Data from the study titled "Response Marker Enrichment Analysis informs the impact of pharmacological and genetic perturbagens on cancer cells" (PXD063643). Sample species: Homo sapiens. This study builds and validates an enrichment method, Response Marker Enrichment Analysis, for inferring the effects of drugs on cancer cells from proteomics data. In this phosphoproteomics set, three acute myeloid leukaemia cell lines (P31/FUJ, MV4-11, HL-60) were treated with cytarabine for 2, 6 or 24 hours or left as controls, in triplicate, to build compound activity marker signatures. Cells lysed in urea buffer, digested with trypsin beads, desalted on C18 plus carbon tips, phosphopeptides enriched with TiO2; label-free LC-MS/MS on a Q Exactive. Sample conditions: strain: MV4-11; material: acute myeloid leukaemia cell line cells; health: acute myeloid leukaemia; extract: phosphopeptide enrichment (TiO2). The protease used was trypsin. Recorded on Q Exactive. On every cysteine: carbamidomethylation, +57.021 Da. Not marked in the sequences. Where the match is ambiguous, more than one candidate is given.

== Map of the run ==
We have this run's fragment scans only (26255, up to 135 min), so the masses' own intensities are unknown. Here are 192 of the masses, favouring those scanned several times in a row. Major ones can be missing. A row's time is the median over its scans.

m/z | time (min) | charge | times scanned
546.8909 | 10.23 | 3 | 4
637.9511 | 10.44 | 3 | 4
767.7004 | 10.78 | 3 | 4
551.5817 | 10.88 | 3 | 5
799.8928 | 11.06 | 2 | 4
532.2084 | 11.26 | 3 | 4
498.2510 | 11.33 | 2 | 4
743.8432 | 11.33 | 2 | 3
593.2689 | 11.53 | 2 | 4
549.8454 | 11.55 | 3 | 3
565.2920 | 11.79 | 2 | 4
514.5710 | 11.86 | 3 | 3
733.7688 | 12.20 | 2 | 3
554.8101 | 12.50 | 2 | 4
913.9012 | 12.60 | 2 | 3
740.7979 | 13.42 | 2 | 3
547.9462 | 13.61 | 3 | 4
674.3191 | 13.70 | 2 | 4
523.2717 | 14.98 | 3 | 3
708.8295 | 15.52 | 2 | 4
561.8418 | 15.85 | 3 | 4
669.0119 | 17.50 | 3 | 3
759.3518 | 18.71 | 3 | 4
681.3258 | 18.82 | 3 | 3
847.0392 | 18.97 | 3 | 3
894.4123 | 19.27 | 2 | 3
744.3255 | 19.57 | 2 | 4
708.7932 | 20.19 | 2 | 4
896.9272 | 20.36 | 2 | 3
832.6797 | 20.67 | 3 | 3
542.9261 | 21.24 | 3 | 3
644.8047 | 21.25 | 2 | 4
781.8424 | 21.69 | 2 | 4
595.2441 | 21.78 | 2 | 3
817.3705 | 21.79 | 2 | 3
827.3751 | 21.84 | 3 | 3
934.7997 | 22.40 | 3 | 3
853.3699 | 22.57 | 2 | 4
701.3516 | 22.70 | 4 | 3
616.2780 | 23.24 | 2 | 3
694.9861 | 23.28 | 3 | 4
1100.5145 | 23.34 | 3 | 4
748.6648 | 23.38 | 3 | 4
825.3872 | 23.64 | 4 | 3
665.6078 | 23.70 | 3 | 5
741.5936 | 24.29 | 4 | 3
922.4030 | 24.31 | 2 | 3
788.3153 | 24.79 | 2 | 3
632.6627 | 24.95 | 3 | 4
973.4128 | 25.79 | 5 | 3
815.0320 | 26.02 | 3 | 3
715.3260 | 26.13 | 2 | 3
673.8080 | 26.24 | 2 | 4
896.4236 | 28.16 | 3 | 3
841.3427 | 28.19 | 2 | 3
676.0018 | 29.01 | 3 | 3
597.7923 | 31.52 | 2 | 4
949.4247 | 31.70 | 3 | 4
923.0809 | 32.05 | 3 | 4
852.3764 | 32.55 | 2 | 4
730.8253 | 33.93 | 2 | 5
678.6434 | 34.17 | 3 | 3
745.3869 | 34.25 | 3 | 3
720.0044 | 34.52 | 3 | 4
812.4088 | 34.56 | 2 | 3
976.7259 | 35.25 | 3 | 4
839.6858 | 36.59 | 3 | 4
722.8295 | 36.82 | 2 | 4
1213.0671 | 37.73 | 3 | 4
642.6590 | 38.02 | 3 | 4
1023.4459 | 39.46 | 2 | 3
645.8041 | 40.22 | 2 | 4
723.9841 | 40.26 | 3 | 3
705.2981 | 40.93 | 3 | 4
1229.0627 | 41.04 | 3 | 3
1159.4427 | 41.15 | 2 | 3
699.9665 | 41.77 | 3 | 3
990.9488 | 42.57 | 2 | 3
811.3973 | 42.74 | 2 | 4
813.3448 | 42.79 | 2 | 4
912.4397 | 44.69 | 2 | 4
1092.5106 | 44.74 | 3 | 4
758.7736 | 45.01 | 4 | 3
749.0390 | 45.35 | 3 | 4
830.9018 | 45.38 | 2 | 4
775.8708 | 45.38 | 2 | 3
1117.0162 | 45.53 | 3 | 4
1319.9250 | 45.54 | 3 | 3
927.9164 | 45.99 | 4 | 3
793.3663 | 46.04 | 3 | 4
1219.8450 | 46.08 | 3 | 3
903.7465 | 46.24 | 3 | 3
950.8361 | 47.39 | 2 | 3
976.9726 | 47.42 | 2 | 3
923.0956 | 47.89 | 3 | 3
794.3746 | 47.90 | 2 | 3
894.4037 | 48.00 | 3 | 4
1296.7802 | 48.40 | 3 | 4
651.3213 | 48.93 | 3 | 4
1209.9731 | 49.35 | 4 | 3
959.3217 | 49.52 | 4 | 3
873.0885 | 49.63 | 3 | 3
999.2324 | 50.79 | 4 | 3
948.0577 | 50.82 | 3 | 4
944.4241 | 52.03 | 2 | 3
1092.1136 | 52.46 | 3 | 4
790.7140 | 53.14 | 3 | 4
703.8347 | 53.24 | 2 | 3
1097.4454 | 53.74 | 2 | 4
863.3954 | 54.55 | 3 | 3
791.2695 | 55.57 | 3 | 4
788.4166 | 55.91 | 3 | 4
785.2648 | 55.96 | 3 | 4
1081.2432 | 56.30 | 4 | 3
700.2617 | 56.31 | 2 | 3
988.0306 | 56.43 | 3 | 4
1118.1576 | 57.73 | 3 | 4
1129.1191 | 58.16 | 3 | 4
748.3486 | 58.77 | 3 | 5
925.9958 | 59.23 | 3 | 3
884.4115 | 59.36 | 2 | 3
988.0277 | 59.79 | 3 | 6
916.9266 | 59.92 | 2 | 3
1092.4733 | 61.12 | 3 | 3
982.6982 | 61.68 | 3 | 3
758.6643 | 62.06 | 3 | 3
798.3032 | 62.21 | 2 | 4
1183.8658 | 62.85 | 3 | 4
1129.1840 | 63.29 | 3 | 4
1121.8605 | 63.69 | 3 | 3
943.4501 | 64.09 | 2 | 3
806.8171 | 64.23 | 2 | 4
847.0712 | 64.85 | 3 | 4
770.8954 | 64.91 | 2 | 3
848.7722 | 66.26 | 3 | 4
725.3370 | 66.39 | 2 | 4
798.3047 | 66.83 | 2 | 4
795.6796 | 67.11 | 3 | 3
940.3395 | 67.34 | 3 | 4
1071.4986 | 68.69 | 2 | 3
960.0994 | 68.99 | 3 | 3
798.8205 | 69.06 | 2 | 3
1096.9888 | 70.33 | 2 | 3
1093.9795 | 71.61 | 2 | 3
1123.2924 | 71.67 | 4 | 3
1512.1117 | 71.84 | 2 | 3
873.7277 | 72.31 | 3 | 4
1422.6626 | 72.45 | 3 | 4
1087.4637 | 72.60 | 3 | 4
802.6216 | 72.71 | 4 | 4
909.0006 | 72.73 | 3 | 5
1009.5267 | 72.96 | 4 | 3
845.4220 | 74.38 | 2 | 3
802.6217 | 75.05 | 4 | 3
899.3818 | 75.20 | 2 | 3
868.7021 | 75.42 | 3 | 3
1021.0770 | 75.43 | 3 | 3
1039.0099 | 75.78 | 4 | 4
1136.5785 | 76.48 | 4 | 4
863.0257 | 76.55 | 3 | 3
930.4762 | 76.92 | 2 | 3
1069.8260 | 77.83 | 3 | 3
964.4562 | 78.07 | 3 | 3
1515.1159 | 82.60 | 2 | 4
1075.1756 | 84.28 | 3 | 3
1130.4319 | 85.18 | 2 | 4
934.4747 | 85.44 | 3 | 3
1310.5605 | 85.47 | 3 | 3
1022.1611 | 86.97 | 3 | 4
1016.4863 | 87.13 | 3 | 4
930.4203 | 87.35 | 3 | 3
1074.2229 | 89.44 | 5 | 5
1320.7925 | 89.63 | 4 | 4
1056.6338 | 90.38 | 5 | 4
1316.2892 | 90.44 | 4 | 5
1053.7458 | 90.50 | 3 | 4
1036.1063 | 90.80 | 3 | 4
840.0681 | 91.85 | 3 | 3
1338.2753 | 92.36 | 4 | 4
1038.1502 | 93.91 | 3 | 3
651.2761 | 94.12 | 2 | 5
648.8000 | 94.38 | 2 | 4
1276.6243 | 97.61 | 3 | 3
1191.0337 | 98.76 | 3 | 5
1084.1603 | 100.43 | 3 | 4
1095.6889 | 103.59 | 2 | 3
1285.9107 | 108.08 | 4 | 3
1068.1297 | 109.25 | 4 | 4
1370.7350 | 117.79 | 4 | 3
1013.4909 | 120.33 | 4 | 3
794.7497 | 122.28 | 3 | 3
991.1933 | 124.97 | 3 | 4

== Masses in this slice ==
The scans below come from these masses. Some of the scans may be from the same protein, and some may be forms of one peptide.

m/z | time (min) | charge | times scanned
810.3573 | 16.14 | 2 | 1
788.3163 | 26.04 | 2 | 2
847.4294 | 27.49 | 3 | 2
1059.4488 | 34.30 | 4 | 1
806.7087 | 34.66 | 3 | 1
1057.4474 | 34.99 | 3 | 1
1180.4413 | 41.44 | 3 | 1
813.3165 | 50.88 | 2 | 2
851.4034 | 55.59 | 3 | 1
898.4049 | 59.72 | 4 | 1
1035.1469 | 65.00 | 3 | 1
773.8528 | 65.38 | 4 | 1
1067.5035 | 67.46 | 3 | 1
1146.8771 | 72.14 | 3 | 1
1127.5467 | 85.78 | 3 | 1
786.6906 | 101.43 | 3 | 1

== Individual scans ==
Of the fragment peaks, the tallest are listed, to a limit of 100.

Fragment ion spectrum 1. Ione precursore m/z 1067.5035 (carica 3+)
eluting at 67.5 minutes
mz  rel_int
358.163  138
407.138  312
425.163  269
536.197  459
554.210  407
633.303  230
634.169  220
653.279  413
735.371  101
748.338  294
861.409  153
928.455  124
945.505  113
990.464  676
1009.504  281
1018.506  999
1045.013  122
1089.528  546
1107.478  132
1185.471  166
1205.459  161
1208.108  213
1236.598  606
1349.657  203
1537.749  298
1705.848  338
Rank 1: EPDTEVITVEKSS[Phospho]PATSLFVELDEEEVK
Confidence: low
Next best: EPDT[Phospho]EVITVEKSSPATSLFVELDEEEVK - very low; EPDTEVITVEKS[Phospho]SPATSLFVELDEEEVK - very low; EPDTEVIT[Phospho]VEKSSPATSLFVELDEEEVK - very low
Positional isomers that this scan does not fully resolve.
Protein: Bcl-2-like protein 13 (BCL2L13, Q9BXK5)
Assignments (first sequence): 425.163 = b4-H2O, 554.210 = b5-H2O, 633.303 = y5, 653.279 = b6-H2O, 748.338 = y6, 861.409 = y7, 990.464 = y8, 1089.528 = y9, 1236.598 = y10, 1349.657 = y11, 1537.749 = y13, 1705.848 = y15

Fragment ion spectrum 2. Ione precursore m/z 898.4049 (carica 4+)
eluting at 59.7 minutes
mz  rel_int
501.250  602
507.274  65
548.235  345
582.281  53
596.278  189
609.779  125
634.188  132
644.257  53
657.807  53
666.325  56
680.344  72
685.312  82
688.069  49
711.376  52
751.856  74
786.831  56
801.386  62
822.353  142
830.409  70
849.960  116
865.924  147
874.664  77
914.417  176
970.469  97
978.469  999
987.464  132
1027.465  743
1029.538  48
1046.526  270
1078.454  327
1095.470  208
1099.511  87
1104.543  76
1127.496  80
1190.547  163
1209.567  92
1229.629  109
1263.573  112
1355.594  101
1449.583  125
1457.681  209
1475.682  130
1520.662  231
Rank 1: QLSQHEENELAEEPEALADGLCSMKLS[Phospho]PPCK
Confidence: moderate
Next best: QLSQHEENELAEEPEALADGLCS[Phospho]MKLSPPCK - very low
Positional isomers that this scan does not fully resolve.
Protein: MAP kinase-interacting serine/threonine-protein kinase 1 (MKNK1, Q9BUB5)
Assignments (first sequence): 501.250 = y4, 548.235 = b9++, 596.278 = b10-NH3++, 644.257 = y10++, 680.344 = y12-H3PO4++, 685.312 = y18+++, 786.831 = y13++, 822.353 = y14++, 914.417 = y16++, 978.469 = y18-H3PO4++, 1027.465 = y18++, 1029.538 = y9-H3PO4, 1078.454 = b9-NH3, 1095.470 = b9, 1127.496 = y9, 1190.547 = b10-H2O, 1520.662 = b13-NH3

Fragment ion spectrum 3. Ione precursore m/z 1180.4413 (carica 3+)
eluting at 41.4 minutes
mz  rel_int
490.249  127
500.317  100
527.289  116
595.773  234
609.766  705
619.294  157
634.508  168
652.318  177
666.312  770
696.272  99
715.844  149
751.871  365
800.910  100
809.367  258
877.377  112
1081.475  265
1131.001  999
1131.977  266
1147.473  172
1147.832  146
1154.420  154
Rank 1: none found

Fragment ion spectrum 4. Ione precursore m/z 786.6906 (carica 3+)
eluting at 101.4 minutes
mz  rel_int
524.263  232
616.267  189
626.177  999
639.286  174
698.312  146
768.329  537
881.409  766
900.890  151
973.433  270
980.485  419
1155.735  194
Rank 1: QCDVLVEEFEEVIEDWYR
Confidence: high
Protein: Protein canopy homolog 3 (CNPY3, Q9BT09)
Assignments: 524.263 = y3, 616.267 = b5, 639.286 = y4, 698.312 = b6-NH3, 768.329 = y5, 881.409 = y6, 973.433 = b8, 980.485 = y7

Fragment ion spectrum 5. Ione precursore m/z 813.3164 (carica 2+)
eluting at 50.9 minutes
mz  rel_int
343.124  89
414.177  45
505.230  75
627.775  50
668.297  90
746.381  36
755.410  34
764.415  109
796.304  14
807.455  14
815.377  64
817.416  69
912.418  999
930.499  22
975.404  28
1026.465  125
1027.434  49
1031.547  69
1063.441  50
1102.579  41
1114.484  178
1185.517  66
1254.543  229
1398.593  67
Rank 1: SWS[Phospho]ASDPFYTNDR
Confidence: high
Next best: S[Phospho]WSASDPFYTNDR - very low
Positional isomers that this scan does not fully resolve.
Protein: Phospholipid-transporting ATPase IF (ATP11B, Q9Y2G3)
Assignments (first sequence): 414.177 = b4-H3PO4, 505.230 = y4, 627.775 = y11-H3PO4++, 668.297 = y5, 815.377 = y6, 912.418 = y7, 1027.434 = y8, 1114.484 = y9, 1185.517 = y10, 1254.543 = y11-H3PO4

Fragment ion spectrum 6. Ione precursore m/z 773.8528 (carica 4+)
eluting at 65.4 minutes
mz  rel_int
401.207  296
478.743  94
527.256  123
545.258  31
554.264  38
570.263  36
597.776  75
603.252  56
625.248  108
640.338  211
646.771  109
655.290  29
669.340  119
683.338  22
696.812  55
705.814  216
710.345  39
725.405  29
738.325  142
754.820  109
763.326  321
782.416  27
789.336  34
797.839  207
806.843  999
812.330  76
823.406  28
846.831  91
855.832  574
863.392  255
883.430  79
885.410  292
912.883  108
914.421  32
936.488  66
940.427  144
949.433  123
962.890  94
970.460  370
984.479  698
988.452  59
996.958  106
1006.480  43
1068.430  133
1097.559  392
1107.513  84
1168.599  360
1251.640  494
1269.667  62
Rank 1: DSLLDGHFVLATLSDTDSHSQDLGS[Phospho]PER
Confidence: very high
Protein: Cell cycle checkpoint control protein RAD9A (RAD9A, Q99638)
Assignments: 401.207 = y3, 527.256 = y5-H3PO4, 554.264 = y10-H3PO4++, 597.776 = y11-H3PO4++, 603.252 = y10++, 640.338 = y6-H3PO4, 646.771 = y11++, 655.290 = y12-H3PO4++, 705.814 = y13-H3PO4++, 738.325 = y6, 763.326 = y14-H3PO4++, 806.843 = y15-H3PO4++, 812.330 = y14++, 823.406 = b23+++, 846.831 = y15-H2O++, 855.832 = y15++, 863.392 = y16-H3PO4++, 883.430 = y8-H3PO4, 885.410 = b8, 949.433 = y18-H3PO4++, 962.890 = y17++, 970.460 = y9-H3PO4, 984.479 = b9, 1068.430 = y9, 1097.559 = b10, 1107.513 = y10-H3PO4, 1168.599 = b11, 1251.640 = b12-H2O, 1269.667 = b12

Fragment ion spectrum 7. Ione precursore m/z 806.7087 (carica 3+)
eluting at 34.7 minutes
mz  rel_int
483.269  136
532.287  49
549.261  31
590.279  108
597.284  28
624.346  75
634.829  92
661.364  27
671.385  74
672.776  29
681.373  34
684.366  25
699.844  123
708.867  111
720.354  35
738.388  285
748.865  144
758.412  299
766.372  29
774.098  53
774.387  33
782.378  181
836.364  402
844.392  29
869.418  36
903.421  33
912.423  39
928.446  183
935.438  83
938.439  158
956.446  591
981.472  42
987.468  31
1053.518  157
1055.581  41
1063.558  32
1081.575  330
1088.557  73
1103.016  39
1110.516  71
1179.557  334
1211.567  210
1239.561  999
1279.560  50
Rank 1: RASPAPSDSSPGEPFVGGPVSS[Phospho]PR
Confidence: low
Next best: RASPAPSDSSPGEPFVGGPVS[Phospho]SPR - very low
Positional isomers that this scan does not fully resolve.
Protein: PH domain leucine-rich repeat-containing protein phosphatase 1 (PHLPP1, O60346)
Assignments (first sequence): 483.269 = b5, 590.279 = y11++, 624.346 = y6-H3PO4, 681.373 = y7-H3PO4, 738.388 = y8-H3PO4, 782.378 = b8, 836.364 = y8, 869.418 = b9, 928.446 = a10, 935.438 = y9, 938.439 = b10-H2O, 956.446 = b10, 981.472 = b21-H2O++, 1081.575 = y11-H3PO4, 1110.516 = b12, 1179.557 = y11, 1211.567 = a13, 1239.561 = b13

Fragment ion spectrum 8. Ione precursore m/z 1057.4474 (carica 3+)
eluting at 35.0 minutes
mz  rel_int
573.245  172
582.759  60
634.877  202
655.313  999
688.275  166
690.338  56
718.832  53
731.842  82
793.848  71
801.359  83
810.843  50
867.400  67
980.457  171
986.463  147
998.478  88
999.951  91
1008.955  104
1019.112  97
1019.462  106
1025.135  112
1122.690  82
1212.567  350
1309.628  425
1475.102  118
Rank 1: STLESEKPGS[Phospho]PEAAETS[Phospho]PPSNIIDHCEK
Confidence: very low
Next best: STLES[Phospho]EKPGSPEAAETS[Phospho]PPSNIIDHCEK - very low; S[Phospho]TLESEKPGSPEAAETS[Phospho]PPSNIIDHCEK - very low; ST[Phospho]LESEKPGSPEAAETS[Phospho]PPSNIIDHCEK - very low
Positional isomers that this scan does not fully resolve.
Protein: Remodeling and spacing factor 1 (RSF1, Q96T23), if the peptide is right
Assignments (first sequence): 573.245 = y4, 655.313 = y11++, 688.275 = y5, 801.359 = y6, 998.478 = b10-H3PO4, 1212.567 = y10, 1309.628 = y11

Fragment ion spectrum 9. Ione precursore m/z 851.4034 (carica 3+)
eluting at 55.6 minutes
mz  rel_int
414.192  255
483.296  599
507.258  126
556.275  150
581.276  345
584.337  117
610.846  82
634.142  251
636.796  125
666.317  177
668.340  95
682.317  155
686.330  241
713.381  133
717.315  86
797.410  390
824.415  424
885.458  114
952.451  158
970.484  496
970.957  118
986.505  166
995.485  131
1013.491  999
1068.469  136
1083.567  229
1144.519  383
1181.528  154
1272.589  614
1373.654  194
Rank 1: SSVSHSVLSEMQVIEQETPVS[Phospho]AK
Confidence: high
Protein: ADP-ribosylation factor GTPase-activating protein 2 (ARFGAP2, Q8N6H7)
Assignments: 483.296 = y5-H3PO4, 507.258 = b10++, 581.276 = y5, 584.337 = y6-H3PO4, 636.796 = b12++, 666.317 = b7-H2O, 682.317 = y6, 686.330 = b13++, 713.381 = y7-H3PO4, 797.410 = b8, 970.484 = y9-H3PO4, 995.485 = b10-H2O, 1013.491 = b10, 1068.469 = y9, 1083.567 = y10-H3PO4, 1144.519 = b11, 1181.528 = y10, 1272.589 = b12

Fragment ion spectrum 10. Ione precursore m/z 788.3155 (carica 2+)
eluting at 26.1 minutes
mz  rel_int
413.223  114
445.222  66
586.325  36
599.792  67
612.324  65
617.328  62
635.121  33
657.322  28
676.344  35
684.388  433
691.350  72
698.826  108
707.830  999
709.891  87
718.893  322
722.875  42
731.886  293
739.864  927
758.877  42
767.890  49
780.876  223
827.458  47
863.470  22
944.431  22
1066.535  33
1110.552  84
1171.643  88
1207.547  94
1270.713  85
Rank 1: unknown

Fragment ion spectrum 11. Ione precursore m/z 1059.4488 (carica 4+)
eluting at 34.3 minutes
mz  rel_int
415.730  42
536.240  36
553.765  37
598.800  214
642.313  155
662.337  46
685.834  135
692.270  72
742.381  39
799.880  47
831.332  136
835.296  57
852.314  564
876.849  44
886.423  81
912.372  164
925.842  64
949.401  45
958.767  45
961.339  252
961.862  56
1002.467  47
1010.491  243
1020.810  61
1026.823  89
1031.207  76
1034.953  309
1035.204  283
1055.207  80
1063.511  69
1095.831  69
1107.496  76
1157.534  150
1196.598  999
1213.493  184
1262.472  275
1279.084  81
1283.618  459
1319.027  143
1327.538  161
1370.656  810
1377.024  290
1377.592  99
Rank 1: NTADHDES[Phospho]PPRT[Phospho]PTGNAPSSESDIDISSPNVSHDESIAK
Confidence: low
Next best: NT[Phospho]ADHDESPPRT[Phospho]PTGNAPSSESDIDISSPNVSHDESIAK - very low; NTADHDES[Phospho]PPRTPT[Phospho]GNAPSSESDIDISSPNVSHDESIAK - very low
Positional isomers that this scan does not fully resolve.
Protein: Histone acetyltransferase KAT7 (KAT7, O95251)
Assignments (first sequence): 598.800 = y11++, 642.313 = y12++, 662.337 = y6, 685.834 = y13++, 692.270 = b12-H3PO4++, 742.381 = y14++, 799.880 = y15++, 852.314 = b8-H3PO4, 876.849 = b16-H3PO4++, 886.423 = y8, 912.372 = b17-H3PO4++, 925.842 = b16++, 1034.953 = p-H3PO4++++, 1035.204 = p-H3PO4++++ isotope, 1055.207 = p-NH3++++, 1095.831 = y31+++, 1157.534 = y22++, 1196.598 = y11, 1213.493 = b23-H3PO4++, 1262.472 = b23++, 1283.618 = y12, 1319.027 = b24++, 1327.538 = b25-H3PO4++, 1370.656 = y13

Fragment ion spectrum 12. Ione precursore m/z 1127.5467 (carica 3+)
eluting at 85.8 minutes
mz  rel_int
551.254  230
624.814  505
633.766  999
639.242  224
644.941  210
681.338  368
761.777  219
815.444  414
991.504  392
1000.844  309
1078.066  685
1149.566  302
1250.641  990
Rank 1: GPQGPGGGGINVQEILTSIMGS[Phospho]PNSHPSEELLK
Confidence: low
Next best: GPQGPGGGGINVQEILTS[Phospho]IMGSPNSHPSEELLK - very low
Positional isomers that this scan does not fully resolve.
Protein: Serine/threonine-protein phosphatase 1 regulatory subunit 10 (PPP1R10, Q96QC0), if the peptide is right
Assignments (first sequence): 551.254 = b7, 815.444 = y7, 991.504 = b12, 1250.641 = y11

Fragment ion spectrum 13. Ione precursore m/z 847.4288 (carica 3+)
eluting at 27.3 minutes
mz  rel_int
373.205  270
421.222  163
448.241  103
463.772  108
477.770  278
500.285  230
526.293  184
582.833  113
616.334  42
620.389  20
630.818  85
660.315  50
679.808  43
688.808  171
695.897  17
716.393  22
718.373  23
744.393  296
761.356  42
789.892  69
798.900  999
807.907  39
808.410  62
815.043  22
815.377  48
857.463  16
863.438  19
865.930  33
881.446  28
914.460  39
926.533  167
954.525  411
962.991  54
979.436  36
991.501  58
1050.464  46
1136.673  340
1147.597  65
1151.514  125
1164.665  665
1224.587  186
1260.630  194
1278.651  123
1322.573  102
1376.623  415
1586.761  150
Rank 1: RPGHPAQPLPLPQTASS[Phospho]PQPQQK
Confidence: moderate
Next best: RPGHPAQPLPLPQTAS[Phospho]SPQPQQK - very low
Positional isomers that this scan does not fully resolve.
Protein: PH domain leucine-rich repeat-containing protein phosphatase 1 (PHLPP1, O60346)
Assignments (first sequence): 421.222 = b8++, 448.241 = b4, 477.770 = b9++, 500.285 = y4, 526.293 = b10++, 582.833 = b11++, 616.334 = b6, 679.808 = y12-H2O++, 688.808 = y12++, 716.393 = a7, 744.393 = b7, 881.446 = y8-H3PO4, 926.533 = a9, 954.525 = b9, 962.991 = y17++, 979.436 = y8, 1050.464 = y9, 1136.673 = a11, 1151.514 = y10, 1164.665 = b11, 1278.651 = y12-H3PO4, 1376.623 = y12, 1586.761 = y14

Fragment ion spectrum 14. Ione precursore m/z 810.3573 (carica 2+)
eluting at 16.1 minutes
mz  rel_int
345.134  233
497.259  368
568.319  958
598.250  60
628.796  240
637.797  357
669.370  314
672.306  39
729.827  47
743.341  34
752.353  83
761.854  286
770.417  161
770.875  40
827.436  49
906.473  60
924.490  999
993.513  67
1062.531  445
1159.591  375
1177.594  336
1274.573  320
Rank 1: TQDPSS[Phospho]PGTTPPQAR
Confidence: very high
Protein: Chromatin assembly factor 1 subunit B (CHAF1B, Q13112)
Assignments: 497.259 = y10-H3PO4++, 568.319 = y5, 598.250 = b6-H3PO4, 669.370 = y6, 770.417 = y7, 827.436 = y8, 906.473 = y9-H2O, 924.490 = y9, 993.513 = y10-H3PO4, 1177.594 = y12-H3PO4

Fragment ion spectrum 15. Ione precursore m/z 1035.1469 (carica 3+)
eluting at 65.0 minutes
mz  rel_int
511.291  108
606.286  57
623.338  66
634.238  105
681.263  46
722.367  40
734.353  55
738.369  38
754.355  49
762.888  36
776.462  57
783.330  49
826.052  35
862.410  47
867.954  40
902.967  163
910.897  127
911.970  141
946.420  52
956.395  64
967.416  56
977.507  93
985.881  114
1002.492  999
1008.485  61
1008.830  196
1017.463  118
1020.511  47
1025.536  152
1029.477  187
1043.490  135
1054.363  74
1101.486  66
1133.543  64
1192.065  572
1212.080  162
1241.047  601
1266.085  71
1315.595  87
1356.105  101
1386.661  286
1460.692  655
Rank 1: IRS[Phospho]EDEEDLGNARPSAPSTLFDFLESK
Confidence: high
Protein: Tudor domain-containing protein 3 (TDRD3, Q9H7E2)
Assignments: 623.338 = y5, 681.263 = b5, 734.353 = b13-H3PO4++, 738.369 = y6, 783.330 = b13++, 910.897 = b16++, 956.395 = b8-H3PO4, 1002.492 = p-H3PO4+++, 1025.536 = y19++, 1029.477 = p-NH3+++, 1054.363 = b8, 1101.486 = b20-NH3++, 1192.065 = b22-H3PO4++, 1212.080 = y22++, 1241.047 = b22++, 1386.661 = b25-H3PO4++

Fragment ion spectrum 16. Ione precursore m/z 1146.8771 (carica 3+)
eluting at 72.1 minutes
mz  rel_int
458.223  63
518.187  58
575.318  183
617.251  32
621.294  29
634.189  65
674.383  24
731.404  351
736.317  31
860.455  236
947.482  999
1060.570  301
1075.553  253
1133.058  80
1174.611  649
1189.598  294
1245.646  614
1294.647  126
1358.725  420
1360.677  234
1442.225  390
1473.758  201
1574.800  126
Rank 1: SLEQYDQVLDGAHGAS[Phospho]LTDLANLSEGVSLAER
Confidence: very high
Protein: Epidermal growth factor receptor substrate 15-like 1 (EPS15L1, Q9UBC2)
Assignments: 458.223 = b4, 575.318 = y5, 621.294 = b5, 674.383 = y6, 731.404 = y7, 736.317 = b6, 860.455 = y8, 947.482 = y9, 1060.570 = y10, 1075.553 = y22-H3PO4++, 1133.058 = y23-H3PO4++, 1174.611 = y11, 1189.598 = y24-H3PO4++, 1245.646 = y12, 1358.725 = y13, 1360.677 = y27-H3PO4++, 1442.225 = y28-H3PO4++, 1473.758 = y14, 1574.800 = y15

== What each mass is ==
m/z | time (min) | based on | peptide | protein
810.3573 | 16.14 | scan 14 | TQDPSS[Phospho]PGTTPPQAR | CHAF1B
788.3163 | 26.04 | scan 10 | unknown | -
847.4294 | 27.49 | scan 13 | RPGHPAQPLPLPQTASS[Phospho]PQPQQK (site uncertain) | PHLPP1
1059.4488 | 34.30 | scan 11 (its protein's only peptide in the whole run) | NTADHDES[Phospho]PPRT[Phospho]PTGNAPSSESDIDISSPNVSHDESIAK (site uncertain) | KAT7 (rests on one peptide)
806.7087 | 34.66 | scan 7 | RASPAPSDSSPGEPFVGGPVSS[Phospho]PR (site uncertain) | PHLPP1
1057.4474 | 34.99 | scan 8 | STLESEKPGS[Phospho]PEAAETS[Phospho]PPSNIIDHCEK (only a guess) | RSF1, if the peptide is right
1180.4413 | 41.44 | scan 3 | unknown | -
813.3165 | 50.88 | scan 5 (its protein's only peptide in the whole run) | SWS[Phospho]ASDPFYTNDR (site uncertain) | ATP11B (rests on one peptide)
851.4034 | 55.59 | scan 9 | SSVSHSVLSEMQVIEQETPVS[Phospho]AK | ARFGAP2
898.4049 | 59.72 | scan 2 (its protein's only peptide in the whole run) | QLSQHEENELAEEPEALADGLCSMKLS[Phospho]PPCK (site uncertain) | MKNK1 (rests on one peptide)
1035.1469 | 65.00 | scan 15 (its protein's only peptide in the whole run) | IRS[Phospho]EDEEDLGNARPSAPSTLFDFLESK | TDRD3 (rests on one peptide)
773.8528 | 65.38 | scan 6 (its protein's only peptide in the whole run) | DSLLDGHFVLATLSDTDSHSQDLGS[Phospho]PER | RAD9A (rests on one peptide)
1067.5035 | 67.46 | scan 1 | EPDTEVITVEKSS[Phospho]PATSLFVELDEEEVK (site uncertain) | BCL2L13
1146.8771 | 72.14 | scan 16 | SLEQYDQVLDGAHGAS[Phospho]LTDLANLSEGVSLAER | EPS15L1
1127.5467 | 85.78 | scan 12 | GPQGPGGGGINVQEILTSIMGS[Phospho]PNSHPSEELLK (only a guess) | PPP1R10, if the peptide is right
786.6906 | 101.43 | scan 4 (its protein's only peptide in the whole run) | QCDVLVEEFEEVIEDWYR | CNPY3 (rests on one peptide)

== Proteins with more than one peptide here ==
- Scans 7 and 13: 2 peptides of PH domain leucine-rich repeat-containing protein phosphatase 1 (PHLPP1, O60346). These scans cover residues 315-338 and 396-418 of its 1717 residues.